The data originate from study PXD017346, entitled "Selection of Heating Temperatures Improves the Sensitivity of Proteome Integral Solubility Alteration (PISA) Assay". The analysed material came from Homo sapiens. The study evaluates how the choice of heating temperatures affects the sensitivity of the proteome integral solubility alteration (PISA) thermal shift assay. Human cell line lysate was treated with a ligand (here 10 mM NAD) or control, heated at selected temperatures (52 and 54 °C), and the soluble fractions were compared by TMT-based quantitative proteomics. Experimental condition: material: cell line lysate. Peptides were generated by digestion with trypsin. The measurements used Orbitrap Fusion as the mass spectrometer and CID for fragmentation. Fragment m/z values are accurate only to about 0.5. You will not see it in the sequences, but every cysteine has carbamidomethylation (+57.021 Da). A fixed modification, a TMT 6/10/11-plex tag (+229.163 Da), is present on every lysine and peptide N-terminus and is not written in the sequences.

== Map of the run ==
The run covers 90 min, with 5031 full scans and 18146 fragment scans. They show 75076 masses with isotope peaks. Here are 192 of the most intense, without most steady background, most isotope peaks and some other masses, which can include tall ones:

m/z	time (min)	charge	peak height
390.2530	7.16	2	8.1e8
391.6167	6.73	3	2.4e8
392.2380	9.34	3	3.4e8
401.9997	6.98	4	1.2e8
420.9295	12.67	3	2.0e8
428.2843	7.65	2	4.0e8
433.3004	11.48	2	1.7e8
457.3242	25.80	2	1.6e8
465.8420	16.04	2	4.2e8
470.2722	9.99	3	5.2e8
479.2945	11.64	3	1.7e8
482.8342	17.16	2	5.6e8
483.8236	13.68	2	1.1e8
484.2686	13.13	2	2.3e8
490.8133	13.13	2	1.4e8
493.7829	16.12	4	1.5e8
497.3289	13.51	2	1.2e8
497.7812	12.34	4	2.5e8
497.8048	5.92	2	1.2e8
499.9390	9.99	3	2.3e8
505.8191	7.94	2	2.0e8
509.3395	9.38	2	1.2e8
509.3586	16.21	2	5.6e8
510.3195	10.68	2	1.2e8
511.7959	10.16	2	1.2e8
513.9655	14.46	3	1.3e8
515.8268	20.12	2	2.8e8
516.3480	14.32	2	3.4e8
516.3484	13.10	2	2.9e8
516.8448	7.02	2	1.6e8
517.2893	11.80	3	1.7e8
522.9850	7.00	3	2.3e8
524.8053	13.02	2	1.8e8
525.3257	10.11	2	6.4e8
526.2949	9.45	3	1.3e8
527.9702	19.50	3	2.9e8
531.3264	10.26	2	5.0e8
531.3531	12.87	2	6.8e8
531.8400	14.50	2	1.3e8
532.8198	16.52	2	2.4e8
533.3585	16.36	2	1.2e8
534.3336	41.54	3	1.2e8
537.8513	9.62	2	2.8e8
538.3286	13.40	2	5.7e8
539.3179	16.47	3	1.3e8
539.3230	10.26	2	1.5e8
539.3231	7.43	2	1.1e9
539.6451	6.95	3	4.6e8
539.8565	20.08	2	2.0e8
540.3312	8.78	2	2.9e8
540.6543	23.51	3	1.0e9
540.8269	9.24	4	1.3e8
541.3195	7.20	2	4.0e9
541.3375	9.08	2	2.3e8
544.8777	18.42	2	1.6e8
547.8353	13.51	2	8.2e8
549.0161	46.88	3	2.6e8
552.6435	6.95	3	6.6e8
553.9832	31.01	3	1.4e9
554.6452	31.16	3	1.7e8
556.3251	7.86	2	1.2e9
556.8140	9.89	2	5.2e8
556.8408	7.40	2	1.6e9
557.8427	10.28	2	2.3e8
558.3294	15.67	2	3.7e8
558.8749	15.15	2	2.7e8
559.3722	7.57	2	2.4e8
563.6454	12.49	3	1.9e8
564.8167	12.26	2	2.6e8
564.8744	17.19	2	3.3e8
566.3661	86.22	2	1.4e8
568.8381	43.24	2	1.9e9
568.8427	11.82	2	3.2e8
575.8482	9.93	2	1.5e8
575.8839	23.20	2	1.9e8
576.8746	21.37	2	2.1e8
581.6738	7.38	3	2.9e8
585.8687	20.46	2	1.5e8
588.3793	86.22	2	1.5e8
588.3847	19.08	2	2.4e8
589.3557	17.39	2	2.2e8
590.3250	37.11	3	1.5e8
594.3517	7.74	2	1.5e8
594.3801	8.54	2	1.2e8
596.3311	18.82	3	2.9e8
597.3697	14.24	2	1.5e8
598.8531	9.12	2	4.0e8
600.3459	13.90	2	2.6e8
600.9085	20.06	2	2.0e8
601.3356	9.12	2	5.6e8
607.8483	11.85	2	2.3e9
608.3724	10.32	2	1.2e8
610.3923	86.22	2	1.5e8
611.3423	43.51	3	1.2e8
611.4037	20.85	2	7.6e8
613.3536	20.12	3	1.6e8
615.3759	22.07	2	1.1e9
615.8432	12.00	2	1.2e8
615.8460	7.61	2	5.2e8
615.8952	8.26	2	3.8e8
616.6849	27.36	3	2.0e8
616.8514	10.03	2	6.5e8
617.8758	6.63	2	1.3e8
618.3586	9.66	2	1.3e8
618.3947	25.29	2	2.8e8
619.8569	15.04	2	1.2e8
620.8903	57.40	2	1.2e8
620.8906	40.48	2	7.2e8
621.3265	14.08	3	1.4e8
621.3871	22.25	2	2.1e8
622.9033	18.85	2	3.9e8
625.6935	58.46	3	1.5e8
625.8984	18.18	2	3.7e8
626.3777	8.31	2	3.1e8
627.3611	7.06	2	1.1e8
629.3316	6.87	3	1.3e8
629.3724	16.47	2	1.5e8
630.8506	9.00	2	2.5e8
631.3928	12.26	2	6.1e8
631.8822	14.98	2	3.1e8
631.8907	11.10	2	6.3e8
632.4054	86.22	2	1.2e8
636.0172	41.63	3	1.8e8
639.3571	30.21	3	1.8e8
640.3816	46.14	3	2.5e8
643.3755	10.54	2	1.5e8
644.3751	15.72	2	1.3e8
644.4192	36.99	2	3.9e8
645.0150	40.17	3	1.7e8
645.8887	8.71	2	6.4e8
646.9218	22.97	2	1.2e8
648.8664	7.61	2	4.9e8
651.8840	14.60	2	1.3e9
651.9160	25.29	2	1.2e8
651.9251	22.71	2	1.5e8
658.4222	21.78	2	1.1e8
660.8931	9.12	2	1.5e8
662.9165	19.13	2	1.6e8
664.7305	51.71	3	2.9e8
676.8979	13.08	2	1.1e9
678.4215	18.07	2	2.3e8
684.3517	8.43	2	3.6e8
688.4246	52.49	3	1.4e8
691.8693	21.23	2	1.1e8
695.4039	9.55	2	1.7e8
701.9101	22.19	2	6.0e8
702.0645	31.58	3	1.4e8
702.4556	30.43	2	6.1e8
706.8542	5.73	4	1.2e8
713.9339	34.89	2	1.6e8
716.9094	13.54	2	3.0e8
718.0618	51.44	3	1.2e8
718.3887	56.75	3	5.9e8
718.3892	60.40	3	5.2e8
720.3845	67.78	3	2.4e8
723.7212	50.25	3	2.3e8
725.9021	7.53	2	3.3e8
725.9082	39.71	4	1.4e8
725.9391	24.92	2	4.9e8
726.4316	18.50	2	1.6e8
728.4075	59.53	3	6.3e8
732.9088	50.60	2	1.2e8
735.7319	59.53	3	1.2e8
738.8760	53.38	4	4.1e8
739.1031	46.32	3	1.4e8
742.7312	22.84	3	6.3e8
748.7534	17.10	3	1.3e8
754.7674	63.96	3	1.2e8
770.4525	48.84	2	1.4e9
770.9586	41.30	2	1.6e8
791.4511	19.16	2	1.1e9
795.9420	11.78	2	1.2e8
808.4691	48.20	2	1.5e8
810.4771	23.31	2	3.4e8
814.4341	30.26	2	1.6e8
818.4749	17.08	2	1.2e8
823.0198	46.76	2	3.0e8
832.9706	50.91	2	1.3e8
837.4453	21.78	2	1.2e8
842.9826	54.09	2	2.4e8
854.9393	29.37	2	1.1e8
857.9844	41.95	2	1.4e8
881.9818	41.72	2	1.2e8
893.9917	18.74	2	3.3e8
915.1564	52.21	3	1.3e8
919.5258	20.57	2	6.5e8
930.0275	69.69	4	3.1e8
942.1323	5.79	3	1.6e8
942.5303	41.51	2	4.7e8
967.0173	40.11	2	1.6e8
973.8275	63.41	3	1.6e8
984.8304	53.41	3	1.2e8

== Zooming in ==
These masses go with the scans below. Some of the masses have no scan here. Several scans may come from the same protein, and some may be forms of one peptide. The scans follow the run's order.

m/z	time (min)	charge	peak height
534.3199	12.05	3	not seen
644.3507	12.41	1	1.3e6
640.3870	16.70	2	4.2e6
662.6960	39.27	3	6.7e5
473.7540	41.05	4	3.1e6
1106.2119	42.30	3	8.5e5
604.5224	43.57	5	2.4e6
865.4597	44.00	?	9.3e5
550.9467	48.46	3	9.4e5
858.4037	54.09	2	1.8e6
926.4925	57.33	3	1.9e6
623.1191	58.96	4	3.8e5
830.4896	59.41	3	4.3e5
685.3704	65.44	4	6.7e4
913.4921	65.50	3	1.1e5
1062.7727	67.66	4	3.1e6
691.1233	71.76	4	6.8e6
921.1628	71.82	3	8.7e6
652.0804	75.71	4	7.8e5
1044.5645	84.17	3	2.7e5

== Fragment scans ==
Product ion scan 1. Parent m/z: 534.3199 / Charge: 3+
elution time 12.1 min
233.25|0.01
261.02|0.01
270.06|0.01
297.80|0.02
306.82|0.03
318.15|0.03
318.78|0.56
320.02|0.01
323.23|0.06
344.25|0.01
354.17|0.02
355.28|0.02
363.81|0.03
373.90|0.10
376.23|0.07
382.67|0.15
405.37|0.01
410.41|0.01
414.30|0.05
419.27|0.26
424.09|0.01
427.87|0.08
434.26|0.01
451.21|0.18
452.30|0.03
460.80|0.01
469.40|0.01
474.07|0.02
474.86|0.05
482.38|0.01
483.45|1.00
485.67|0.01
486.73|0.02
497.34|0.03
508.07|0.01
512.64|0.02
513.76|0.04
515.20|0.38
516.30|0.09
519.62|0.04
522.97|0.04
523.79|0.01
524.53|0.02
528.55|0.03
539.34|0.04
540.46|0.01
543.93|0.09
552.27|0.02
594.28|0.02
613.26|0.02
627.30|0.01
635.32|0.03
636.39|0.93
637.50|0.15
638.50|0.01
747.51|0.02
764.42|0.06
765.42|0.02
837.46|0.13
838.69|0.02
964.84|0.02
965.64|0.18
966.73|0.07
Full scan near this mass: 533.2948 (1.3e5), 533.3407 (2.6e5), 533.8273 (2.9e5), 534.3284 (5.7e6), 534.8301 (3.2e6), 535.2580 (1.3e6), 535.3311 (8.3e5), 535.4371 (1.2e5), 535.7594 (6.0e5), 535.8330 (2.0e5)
Top hit: AITPPQQPYK
Certainty: confident, 99%
Alternatives: n/a
Fragment assignments: b7++ (483.45) | y3 (636.39) | y3++ (318.78) | b3 (515.20) | b6++ (419.27) | b7 (965.64) | y4++ (382.67) | y3 iso1 (637.50) | b6 (837.46) | y7++ (543.93) | b3 iso1 (516.30) | b7 iso1 (966.73) | y1 (376.23) | y4 (764.42) | b2 (414.30) | b8-H2O++ (522.97) | y2 (539.34) | b3-H2O (497.34) | b5++ (355.28) | y4 iso1 (765.42) | y2 iso1 (540.46)

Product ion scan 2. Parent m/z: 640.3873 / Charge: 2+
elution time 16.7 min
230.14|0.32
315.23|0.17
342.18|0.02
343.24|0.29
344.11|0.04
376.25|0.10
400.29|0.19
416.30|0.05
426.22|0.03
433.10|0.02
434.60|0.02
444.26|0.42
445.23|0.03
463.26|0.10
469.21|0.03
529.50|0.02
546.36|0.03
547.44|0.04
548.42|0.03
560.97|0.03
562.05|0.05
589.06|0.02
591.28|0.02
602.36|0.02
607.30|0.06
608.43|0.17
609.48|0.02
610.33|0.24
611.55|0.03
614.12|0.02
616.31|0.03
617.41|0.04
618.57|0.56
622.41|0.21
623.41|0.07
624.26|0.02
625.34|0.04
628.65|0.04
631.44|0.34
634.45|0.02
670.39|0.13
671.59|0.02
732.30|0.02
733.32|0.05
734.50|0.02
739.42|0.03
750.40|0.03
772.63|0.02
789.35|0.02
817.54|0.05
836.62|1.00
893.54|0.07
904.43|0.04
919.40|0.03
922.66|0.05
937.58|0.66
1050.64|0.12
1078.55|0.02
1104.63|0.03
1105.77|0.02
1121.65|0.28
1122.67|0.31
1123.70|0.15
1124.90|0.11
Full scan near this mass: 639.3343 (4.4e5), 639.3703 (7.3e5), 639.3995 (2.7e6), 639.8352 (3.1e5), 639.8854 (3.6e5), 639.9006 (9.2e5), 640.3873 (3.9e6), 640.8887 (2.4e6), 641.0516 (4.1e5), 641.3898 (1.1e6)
Top hit: ITPEFSK
Certainty: confident, 99%
Alternatives: n/a
Fragment assignments: y5 (836.62) | y6 (937.58) | b2 (444.26) | p-H2O++ (631.44) | b1 (343.24) | y3 (610.33) | a1 (315.23) | b4 (670.39) | y2 (463.26) | y1 (376.25) | b5 (817.54) | a2 (416.30) | b6 (904.43) | y4 (739.42) | y6-H2O (919.40) | b2-H2O (426.22) | y6++ (469.21) | b4 iso1 (671.59)

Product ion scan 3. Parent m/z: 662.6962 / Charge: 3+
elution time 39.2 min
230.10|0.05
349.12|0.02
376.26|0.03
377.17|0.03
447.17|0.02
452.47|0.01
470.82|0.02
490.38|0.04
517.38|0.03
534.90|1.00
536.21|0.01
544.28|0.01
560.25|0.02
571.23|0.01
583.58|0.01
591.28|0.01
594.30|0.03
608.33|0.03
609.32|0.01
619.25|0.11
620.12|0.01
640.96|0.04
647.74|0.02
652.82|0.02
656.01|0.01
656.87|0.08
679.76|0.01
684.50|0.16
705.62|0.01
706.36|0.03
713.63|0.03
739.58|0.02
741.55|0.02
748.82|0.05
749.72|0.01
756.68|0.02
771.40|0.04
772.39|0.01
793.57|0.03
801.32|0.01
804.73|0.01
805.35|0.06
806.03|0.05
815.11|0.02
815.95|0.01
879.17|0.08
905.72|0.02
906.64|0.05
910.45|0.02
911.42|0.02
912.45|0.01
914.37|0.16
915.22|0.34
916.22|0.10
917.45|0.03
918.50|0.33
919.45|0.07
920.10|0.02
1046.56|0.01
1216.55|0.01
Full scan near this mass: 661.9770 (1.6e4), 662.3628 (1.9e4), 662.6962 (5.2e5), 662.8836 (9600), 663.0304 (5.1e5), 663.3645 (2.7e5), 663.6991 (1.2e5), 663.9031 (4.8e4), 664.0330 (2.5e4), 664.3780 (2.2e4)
Top hit: FLESPDFQPNIAK + a sodium ion in place of a proton (+21.982 Da) (site open)
Certainty: fairly confident, 90%
Alternatives: n/a
Fragment assignments: y10++ (684.50) | b3 (619.25) | y12++ (805.35) | y11++ (748.82) | y5 (771.40) | b2 (490.38) | y9++ (640.96) | b1 (377.17) | b8++ (608.33) | y1 (376.26) | b4 (706.36) | y2 (447.17) | y3 (560.25) | y5 iso1 (772.39) | b3 iso1 (620.12) | y7 (1046.56)

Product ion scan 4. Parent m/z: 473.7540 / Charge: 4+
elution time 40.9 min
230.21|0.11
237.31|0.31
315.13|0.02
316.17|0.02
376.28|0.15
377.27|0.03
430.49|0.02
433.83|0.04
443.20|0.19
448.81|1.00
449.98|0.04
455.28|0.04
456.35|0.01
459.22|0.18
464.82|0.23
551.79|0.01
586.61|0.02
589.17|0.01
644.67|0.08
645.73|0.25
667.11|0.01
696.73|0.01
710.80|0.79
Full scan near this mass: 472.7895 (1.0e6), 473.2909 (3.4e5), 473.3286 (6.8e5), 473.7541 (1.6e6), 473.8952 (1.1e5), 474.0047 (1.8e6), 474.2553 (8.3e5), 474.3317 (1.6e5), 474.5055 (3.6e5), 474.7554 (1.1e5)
Top hit: ADWLSHYWMPK
Certainty: confident, 99%
Alternatives: n/a
Fragment assignments: b9++ (710.80) | y2++ (237.31) | y8++ (645.73) | y1 (376.28) | b8++ (644.67) | y2-H2O (455.28) | y1 iso1 (377.27) | y2-H2O iso1 (456.35)

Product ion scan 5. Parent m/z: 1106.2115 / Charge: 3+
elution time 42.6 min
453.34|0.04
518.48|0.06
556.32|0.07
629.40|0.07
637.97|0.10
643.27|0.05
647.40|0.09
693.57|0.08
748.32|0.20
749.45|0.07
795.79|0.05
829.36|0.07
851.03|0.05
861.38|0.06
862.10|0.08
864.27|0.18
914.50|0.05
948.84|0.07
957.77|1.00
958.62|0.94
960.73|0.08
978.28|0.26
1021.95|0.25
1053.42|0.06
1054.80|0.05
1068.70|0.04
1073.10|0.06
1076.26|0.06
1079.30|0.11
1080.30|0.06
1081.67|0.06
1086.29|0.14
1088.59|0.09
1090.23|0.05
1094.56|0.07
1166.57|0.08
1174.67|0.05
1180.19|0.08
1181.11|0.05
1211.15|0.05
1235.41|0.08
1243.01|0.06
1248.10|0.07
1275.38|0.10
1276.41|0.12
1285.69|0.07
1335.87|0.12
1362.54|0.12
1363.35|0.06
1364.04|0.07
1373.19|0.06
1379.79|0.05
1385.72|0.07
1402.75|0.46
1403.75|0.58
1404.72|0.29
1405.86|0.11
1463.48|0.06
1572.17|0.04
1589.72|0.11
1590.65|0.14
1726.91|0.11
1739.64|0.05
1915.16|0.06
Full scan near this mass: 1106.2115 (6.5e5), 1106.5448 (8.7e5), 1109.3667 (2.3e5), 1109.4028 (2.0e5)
Top hit: NLVSWESQTQPQVQ(+0.98)VQDEEITEDDLR
Certainty: doubtful, 30%
Alternatives: NLVSWESQTQPQVQVQDEEITEDDLR at M+1 (doubtful, 25%); NLVSWESQTQPQ(+0.98)VQVQDEEITEDDLR (doubtful, 5%); NLVSWESQ(+0.98)TQPQVQVQDEEITEDDLR (doubtful, 5%)
Fragment assignments, taking the likeliest candidate: y16++ (957.77) | b10 (1402.75) | b15++ (978.28) | y17++ (1021.95) | y6 (748.32) | b13++ (864.27) | y13 (1590.65) | b21++ (1335.87) | b20-H2O++ (1276.41) | y11 (1362.54) | b13 (1726.91) | b9++ (637.97) | y5 (647.40) | y20++ (1180.19) | y6 iso1 (749.45) | y5-H2O (629.40) | b5 (829.36) | b10-NH3 (1385.72) | b3 (556.32) | y11 iso1 (1363.35) | y7 (861.38) | y13++ (795.79) | b4 (643.27)

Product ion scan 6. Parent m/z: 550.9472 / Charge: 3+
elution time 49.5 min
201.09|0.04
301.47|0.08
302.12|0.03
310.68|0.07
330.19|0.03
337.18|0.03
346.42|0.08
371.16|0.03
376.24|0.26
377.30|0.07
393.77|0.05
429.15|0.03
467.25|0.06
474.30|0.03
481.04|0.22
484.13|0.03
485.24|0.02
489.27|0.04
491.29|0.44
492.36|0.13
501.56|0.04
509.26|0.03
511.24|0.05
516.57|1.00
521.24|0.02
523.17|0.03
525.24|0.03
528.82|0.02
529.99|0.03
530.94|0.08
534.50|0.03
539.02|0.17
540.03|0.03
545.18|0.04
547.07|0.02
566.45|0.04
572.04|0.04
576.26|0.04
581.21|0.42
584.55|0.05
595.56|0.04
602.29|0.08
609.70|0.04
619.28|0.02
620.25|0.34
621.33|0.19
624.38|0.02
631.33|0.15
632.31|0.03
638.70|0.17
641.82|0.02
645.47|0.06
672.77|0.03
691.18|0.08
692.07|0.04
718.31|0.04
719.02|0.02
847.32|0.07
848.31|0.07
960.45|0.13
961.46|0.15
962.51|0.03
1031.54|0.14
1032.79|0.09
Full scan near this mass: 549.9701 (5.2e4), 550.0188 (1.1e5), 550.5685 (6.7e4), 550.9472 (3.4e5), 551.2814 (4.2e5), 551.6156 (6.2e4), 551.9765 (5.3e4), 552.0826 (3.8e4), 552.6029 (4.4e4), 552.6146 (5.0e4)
Top hit: unknown

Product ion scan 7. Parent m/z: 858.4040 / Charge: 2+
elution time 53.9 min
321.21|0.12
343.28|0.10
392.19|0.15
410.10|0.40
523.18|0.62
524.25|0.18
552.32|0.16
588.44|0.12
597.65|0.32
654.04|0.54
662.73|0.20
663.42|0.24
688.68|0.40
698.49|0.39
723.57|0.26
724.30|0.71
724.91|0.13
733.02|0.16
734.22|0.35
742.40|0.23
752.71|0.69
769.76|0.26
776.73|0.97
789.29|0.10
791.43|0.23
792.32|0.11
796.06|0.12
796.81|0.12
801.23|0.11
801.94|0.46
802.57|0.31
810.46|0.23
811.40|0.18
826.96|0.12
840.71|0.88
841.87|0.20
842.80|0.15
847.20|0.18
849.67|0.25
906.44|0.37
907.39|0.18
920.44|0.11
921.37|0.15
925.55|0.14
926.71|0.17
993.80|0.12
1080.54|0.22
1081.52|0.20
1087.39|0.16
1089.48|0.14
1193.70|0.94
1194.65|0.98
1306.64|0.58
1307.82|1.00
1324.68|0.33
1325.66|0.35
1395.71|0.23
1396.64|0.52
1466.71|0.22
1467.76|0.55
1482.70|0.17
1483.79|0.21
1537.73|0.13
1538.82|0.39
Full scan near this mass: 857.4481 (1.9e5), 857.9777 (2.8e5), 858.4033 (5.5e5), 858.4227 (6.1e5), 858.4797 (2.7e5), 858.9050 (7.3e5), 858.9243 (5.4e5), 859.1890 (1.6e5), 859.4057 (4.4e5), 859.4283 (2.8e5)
Top hit: LDGLYECILCAC
Certainty: confident, 99%
Alternatives: n/a
Fragment assignments: b8 (1193.70) | y4 (523.18) | b9 (1306.64) | y3 (410.10) | p-H2O++ (849.67) | b5 (791.43) | b10 (1466.71) | b7 (1080.54) | y4 iso1 (524.25) | y3-H2O (392.19) | y7 (925.55) | b11 (1537.73) | y6 (796.06) | b5 iso1 (792.32) | b6 (920.44) | b1 (343.28)

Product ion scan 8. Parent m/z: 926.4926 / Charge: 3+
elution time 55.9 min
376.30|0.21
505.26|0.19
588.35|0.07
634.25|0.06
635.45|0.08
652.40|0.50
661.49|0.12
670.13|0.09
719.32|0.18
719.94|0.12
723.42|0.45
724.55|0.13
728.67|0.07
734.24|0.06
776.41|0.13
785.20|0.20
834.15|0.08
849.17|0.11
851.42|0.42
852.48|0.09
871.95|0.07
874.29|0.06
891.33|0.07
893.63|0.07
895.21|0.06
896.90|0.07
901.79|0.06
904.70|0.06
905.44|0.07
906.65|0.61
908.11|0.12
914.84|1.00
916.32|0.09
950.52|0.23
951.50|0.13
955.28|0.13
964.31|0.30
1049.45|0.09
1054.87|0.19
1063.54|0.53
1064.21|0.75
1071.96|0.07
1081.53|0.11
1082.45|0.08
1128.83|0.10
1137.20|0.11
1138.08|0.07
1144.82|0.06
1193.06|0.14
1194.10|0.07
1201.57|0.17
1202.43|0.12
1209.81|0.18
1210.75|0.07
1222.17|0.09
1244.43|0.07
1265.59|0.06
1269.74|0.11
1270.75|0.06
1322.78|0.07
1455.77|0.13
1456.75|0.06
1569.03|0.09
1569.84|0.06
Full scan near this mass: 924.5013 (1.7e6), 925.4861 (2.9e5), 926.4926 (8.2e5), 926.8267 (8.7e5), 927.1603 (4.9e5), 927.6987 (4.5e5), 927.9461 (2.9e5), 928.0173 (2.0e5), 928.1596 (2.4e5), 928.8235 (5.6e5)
Top hit: IYNLGTGTGYSVLQMVQAM(+15.99)EK
Certainty: confident, 99%
Alternatives: n/a
Fragment assignments: b15++ (914.84) | y14-H2O++ (906.65) | b18++ (1063.54) | y3 (652.40) | y4 (723.42) | y5 (851.42) | b16++ (964.31) | y6 (950.52) | y1 (376.30) | b13++ (785.20) | y2 (505.26) | b12-H2O++ (719.32) | b20++ (1201.57) | b20-H2O++ or b20-NH3++ (1193.06) | y6 iso1 (951.50) | b12 (1455.77) | b13-H2O++ or b13-NH3++ (776.41) | b16-H2O++ (955.28) | y4 iso1 (724.55) | b19++ (1137.20) | b14++ (849.17) | y7 (1081.53) | b10 (1269.74) | y5 iso1 (852.48) | b11-H2O++ (670.13) | b8 (1049.45) | y7 iso1 (1082.45) | b12++ (728.67) | b15-H2O++ (905.44) | y9 (1322.78) | b12 iso1 (1456.75) | b10 iso1 (1270.75)

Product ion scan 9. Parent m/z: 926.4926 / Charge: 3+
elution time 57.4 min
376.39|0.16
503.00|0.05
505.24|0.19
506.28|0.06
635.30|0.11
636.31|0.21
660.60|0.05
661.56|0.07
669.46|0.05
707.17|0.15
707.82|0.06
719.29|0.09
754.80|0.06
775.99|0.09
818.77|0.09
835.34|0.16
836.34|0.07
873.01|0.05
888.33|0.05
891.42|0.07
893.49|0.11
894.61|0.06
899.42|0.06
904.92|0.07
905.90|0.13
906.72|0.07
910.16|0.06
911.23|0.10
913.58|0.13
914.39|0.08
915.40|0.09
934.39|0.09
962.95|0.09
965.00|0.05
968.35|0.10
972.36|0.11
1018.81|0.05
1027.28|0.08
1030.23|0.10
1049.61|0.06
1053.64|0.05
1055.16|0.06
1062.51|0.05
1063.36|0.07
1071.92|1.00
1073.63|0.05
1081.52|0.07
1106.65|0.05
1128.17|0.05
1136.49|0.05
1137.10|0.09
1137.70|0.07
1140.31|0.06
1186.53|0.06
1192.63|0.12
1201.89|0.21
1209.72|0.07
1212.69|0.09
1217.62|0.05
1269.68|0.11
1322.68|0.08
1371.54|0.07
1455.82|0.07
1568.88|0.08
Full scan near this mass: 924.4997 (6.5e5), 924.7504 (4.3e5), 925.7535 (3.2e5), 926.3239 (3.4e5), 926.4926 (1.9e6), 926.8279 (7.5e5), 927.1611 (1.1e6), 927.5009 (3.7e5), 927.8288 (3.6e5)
Same precursor as scan 8. A modification may sit on another residue here, which would move the fragments between the two sites. The peaks in common include that scan's b8, b10, b12, b20++, y1, y2, y7 and y9.
Top hit: IYNLGTGTGYSVLQM(+15.99)VQAMEK
Certainty: confident, 99%
Alternatives: n/a
Fragment assignments: b18++ (1071.92) | y3 (636.31) | b20++ (1201.89) | y2 (505.24) | y5 (835.34) | y1 (376.39) | y4 (707.17) | b15-H2O++ (913.58) | b20-H2O++ or y8-NH3 (1192.63) | b10 (1269.68) | b16++ (972.36) | b10++ (635.30) | b12-H2O++ (719.29) | y6 (934.39) | y14++ (915.40) | b16-H2O++ (962.95) | b13-H2O++ (775.99) | y9 (1322.68) | b13 (1568.88) | b17-H2O++ (1027.28) | b12 (1455.82) | y7 (1081.52) | b6 (891.42) | y11++ (754.80) | b8 (1049.61) | b18-H2O++ (1062.51) | b9 (1106.65) | y19++ (1136.49)

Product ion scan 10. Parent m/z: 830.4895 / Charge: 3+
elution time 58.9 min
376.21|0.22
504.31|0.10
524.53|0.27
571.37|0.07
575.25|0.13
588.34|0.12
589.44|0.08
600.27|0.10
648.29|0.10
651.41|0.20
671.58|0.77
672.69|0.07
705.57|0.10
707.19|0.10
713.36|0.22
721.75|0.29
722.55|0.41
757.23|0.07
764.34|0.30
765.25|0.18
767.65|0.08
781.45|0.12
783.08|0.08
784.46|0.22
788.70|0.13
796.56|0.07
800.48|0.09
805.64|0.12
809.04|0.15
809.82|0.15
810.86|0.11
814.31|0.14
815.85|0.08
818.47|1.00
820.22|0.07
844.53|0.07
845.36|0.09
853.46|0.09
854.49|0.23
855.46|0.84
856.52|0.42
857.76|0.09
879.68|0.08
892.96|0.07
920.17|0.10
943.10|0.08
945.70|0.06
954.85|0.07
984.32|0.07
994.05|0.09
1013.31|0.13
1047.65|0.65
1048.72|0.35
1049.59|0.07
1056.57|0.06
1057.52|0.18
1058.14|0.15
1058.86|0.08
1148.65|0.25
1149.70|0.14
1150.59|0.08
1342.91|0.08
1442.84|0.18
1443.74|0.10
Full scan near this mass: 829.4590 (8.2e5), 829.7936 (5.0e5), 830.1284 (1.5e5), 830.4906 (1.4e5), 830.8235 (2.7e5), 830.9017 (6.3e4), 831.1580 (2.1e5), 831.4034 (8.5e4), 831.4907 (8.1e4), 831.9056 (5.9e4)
Top hit: SAVIIAAPQNFTPSVIFQK
Certainty: confident, 99%
Alternatives: n/a
Fragment assignments: b7 (855.46) | b11++ (671.58) | y7 (1047.65) | b7 iso1 (856.52) | y7 iso1 (1048.72) | y4 (764.34) | b12++ (721.75) | y7++ (524.53) | y8 (1148.65) | b15-H2O++ (854.49) | b5 (713.36) | y1 (376.21) | b6 (784.46) | y3 (651.41) | y4 iso1 (765.25) | b18++ (1057.52) | b12 (1442.84) | y12-H2O++ (809.04) | b14++ (814.31) | y8 iso1 (1149.70) | b12 iso1 (1443.74) | b4 (600.27) | y2 (504.31) | y10++ (705.57) | y9++ (648.29) | b16++ (920.17) | y13++ (853.46) | y13-H2O++ (844.53) | y15++ (945.70)

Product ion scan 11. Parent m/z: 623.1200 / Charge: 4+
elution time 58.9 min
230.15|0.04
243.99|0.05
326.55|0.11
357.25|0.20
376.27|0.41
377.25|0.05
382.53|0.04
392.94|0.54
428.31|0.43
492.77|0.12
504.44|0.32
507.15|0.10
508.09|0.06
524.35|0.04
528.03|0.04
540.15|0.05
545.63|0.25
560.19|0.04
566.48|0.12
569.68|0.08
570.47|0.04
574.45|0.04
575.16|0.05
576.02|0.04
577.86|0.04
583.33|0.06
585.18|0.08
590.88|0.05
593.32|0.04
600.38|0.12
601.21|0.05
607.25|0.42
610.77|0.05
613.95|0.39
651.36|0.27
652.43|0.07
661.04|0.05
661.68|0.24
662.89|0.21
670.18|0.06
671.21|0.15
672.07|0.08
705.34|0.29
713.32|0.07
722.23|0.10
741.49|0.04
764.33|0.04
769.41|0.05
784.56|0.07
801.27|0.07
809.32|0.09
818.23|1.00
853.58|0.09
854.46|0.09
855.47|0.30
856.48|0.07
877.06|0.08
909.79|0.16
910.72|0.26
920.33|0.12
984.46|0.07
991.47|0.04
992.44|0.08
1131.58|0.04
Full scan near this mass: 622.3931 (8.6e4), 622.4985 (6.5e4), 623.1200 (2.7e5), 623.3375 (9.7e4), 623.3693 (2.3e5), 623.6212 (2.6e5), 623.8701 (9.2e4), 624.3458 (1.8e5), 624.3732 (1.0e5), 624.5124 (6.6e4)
Same neutral mass as scan 10, in a different charge state and at about the same time. Shared peaks include that scan's b16++, y1, y2, y3, y4, y7++, y10++ and y13++.
Top hit: SAVIIAAPQNFTPSVIFQK
Certainty: confident, 99%
Alternatives: n/a
Fragment assignments: y12++ (818.23) | b6++ (392.94) | b7++ (428.31) | y1 (376.27) | y2 (504.44) | b7 (855.47) | y10++ (705.34) | y3 (651.36) | b5++ (357.25) | b11++ (671.21) | b16++ (920.33) | b4 (600.38) | b12++ (722.23) | b15-H2O++ (854.46) | y13++ (853.58) | b6 (784.56) | b7 iso1 (856.48) | y3 iso1 (652.43) | y1 iso1 (377.25) | y11++ (769.41) | b4 iso1 (601.21) | y7++ (524.35) | y4 (764.33)

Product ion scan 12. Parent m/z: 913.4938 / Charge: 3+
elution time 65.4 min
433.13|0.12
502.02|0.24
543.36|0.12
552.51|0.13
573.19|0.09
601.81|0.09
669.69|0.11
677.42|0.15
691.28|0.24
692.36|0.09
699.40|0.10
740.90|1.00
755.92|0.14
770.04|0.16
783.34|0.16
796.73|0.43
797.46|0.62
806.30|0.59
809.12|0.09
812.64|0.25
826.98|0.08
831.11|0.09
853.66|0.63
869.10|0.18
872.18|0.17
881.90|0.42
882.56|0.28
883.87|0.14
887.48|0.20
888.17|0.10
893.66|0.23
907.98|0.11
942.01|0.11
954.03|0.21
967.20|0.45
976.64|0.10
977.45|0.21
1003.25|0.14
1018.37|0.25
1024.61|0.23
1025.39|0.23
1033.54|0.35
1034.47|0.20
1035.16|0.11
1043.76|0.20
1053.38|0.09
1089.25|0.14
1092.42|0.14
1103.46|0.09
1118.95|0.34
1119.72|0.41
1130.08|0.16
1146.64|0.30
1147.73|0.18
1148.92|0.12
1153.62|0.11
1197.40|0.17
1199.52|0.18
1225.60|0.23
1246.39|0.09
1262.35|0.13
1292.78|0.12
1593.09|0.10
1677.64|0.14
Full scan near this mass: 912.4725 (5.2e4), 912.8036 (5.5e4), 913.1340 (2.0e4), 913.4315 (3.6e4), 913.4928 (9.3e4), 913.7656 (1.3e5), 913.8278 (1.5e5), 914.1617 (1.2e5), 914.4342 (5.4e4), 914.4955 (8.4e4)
Top hit: RFFPYYVYNIIGGLDEEGK
Certainty: confident, 99%
Alternatives: n/a
Fragment assignments: b11++ (853.66) | y5 (806.30) | b14++ (967.20) | b10++ (796.73) | b12++ (881.90) | y8 (1033.54) | y9 (1146.64) | y4 (691.28) | b15++ (1024.61) | y8 iso1 (1034.47) | y9 iso1 (1147.73) | b16++ (1089.25) | b6++ (552.51) | y2 (433.13) | b17++ (1153.62) | y7 (976.64) | b7++ (601.81) | y4 iso1 (692.36) | b6 or y17++ (1103.46)

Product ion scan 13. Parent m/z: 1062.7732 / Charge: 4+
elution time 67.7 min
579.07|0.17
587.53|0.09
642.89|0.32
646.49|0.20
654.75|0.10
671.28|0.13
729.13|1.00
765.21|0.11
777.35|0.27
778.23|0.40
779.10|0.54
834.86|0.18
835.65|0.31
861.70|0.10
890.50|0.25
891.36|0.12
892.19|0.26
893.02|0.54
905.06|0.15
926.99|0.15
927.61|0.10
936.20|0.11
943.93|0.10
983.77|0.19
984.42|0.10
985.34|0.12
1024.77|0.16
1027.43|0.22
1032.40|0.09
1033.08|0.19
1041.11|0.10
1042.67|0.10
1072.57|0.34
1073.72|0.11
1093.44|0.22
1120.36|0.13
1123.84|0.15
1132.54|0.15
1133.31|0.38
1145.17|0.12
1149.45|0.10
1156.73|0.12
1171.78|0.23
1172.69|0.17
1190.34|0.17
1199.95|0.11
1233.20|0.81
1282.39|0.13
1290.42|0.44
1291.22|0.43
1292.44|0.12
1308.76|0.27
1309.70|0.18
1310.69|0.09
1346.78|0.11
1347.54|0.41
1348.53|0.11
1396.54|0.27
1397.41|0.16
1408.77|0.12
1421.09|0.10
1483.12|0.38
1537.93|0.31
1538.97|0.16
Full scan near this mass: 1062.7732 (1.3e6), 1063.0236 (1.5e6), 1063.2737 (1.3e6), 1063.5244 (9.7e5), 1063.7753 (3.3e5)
Top hit: DLGMMIHEQGDVIDSIEANVENAEVHVQQANQQLSR at M+1
Certainty: fairly confident, 85%
Alternatives: n/a
Fragment assignments: b11++ (729.13) | y23++ (1290.42) | b12++ (778.23) | y9 (1072.57) | b9++ (642.89) | b5 (777.35) | y11 (1308.76) | y25++ (1396.54) | b6 (890.50) | y10 (1171.78) | b7 (1027.43) | b4 (646.49) | y11 iso1 (1309.70) | b13++ (834.86) | b8++ (579.07) | b20-H2O++ (1190.34) | y10 iso1 (1172.69) | y20++ (1132.54) | b10++ (671.28) | b6 iso1 (891.36) | b8 (1156.73) | y24++ (1346.78) | y9 iso1 (1073.72) | b15++ (936.20) | y15++ (861.70) | b19++ (1149.45) | b24++ (1421.09) | y18++ (1032.40)

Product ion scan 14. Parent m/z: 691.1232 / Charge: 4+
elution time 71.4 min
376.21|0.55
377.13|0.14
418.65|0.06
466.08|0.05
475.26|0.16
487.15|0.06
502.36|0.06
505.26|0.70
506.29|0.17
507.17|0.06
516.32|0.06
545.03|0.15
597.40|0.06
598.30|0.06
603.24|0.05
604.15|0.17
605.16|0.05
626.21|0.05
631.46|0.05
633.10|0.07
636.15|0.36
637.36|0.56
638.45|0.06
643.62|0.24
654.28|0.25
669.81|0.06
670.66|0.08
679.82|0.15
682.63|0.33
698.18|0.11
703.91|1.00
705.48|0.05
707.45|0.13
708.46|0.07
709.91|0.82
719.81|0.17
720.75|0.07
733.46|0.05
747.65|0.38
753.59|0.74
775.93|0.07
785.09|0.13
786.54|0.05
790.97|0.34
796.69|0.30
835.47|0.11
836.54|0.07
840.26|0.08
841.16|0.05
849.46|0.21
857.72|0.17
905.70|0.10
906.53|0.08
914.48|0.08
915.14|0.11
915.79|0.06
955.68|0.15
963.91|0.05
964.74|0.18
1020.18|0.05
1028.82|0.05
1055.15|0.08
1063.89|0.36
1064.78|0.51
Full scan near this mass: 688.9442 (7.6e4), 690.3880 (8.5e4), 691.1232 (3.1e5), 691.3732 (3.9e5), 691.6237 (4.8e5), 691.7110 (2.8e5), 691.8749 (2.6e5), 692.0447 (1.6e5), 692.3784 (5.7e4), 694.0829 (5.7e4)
Against scan 8, the neutral mass is about 15.99 Da lighter. Recurring here: scan 8's b13++, b14++, b15++, b18++, y1 and y2. Shifted by that mass: scan 8's y3 to 636.15, y4 to 707.45, y5 to 835.47.
Top hit: IYNLGTGTGYSVLQMVQAMEK
Certainty: fairly confident, 90%
Alternatives: n/a
Fragment assignments: y2 (505.26) | y1 (376.21) | y3 (636.15) | b18++ (1063.89) | b14++ (849.46) | y1 iso1 (377.13) | b13++ (785.09) | y4 (707.45) | y5 (835.47) | b15-H2O++ (905.70) | b15++ (914.48) | y5 iso1 (836.54) | y4 iso1 (708.46) | b3-NH3 (603.24) | b4 (733.46)

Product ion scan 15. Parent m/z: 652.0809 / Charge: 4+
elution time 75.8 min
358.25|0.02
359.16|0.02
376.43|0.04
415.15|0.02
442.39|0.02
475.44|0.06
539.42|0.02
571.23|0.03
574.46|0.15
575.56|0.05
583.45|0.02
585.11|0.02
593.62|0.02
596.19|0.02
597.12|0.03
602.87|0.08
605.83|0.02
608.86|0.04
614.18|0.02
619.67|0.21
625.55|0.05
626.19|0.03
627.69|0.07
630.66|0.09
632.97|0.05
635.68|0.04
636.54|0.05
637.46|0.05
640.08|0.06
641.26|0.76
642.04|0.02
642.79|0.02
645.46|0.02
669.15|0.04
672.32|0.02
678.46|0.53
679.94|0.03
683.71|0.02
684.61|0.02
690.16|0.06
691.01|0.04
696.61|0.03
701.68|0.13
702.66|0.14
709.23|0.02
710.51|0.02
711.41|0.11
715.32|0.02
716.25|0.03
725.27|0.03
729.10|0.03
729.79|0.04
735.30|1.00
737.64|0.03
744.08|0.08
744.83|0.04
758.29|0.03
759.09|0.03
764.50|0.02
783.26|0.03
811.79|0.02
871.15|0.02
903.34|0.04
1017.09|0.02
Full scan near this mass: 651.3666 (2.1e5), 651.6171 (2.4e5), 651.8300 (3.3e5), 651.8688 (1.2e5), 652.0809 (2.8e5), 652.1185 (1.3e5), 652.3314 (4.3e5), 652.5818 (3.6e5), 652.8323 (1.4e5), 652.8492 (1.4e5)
Top hit: no confident match

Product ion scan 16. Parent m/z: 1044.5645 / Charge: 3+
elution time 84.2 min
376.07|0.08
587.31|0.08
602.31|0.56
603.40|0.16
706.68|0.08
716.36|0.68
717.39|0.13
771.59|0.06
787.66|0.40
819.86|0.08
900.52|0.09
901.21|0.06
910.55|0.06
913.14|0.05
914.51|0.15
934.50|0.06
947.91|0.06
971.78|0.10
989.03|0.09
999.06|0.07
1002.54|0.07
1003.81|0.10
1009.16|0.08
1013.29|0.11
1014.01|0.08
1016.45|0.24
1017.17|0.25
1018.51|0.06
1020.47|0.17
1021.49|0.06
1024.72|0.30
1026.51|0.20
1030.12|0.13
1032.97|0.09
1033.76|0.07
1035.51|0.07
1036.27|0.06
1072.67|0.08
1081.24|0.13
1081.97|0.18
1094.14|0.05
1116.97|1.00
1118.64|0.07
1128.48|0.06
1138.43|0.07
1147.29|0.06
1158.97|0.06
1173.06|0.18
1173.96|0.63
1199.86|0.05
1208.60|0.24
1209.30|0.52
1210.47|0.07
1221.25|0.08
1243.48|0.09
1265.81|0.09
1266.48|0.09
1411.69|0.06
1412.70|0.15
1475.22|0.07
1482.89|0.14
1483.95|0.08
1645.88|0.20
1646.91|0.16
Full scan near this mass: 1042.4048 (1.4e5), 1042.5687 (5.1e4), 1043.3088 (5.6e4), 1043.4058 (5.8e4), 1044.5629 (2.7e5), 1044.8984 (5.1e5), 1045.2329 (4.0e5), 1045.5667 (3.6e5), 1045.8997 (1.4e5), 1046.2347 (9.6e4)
Top hit: YLTSLNYDVLAYCIIEALANPEK
Certainty: confident, 99%
Alternatives: n/a
Fragment assignments: b17++ (1116.97) | y4 (716.36) | y3 (602.31) | y5 (787.66) | y16++ (1024.72) | b19++ (1208.60) | b12 (1645.88) | b18++ (1173.06) | y3 iso1 (603.40) | b12 iso1 (1646.91) | b11 (1482.89) | b16++ (1081.24) | y4 iso1 (717.39) | y7 (971.78) | b20++ (1265.81) | y6 (900.52) | b11 iso1 (1483.95) | b10 (1411.69)

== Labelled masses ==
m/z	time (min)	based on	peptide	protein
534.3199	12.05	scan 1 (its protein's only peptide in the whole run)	AITPPQQPYK	CDK12 (rests on one peptide)
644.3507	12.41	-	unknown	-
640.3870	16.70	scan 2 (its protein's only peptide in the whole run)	ITPEFSK	RNF220 (rests on one peptide)
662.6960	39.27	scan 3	FLESPDFQPNIAK with a sodium ion in place of a proton (+21.982 Da) (unlocalised)	PPP2R5D (or a close relative)
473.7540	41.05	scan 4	ADWLSHYWMPK	ASNS
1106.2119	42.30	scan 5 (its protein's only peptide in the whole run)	NLVSWESQTQPQVQ(+0.98)VQDEEITEDDLR (only a guess)	STX7, if the peptide is right (rests on one peptide)
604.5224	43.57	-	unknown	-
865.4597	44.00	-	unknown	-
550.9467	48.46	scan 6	unknown	-
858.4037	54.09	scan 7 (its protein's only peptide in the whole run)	LDGLYECILCAC	SDHB (rests on one peptide)
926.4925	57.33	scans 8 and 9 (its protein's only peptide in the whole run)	IYNLGTGTGYSVLQM(+15.99)VQAMEK	GALE (rests on one peptide)
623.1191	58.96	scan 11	SAVIIAAPQNFTPSVIFQK	AP3B1
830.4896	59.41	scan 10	SAVIIAAPQNFTPSVIFQK	AP3B1
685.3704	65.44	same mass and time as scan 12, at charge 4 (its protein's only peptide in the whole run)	RFFPYYVYNIIGGLDEEGK	PSMB1 (rests on one peptide)
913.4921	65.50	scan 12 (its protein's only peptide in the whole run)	RFFPYYVYNIIGGLDEEGK	PSMB1 (rests on one peptide)
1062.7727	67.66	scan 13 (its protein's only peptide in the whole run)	DLGMMIHEQGDVIDSIEANVENAEVHVQQANQQLSR at M+1	STX7 (rests on one peptide)
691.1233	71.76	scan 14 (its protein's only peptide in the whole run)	IYNLGTGTGYSVLQMVQAMEK	GALE (rests on one peptide)
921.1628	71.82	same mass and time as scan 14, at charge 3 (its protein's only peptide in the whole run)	IYNLGTGTGYSVLQMVQAMEK	GALE (rests on one peptide)
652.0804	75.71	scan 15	unknown	-
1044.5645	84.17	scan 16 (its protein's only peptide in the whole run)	YLTSLNYDVLAYCIIEALANPEK	THOC2 (rests on one peptide)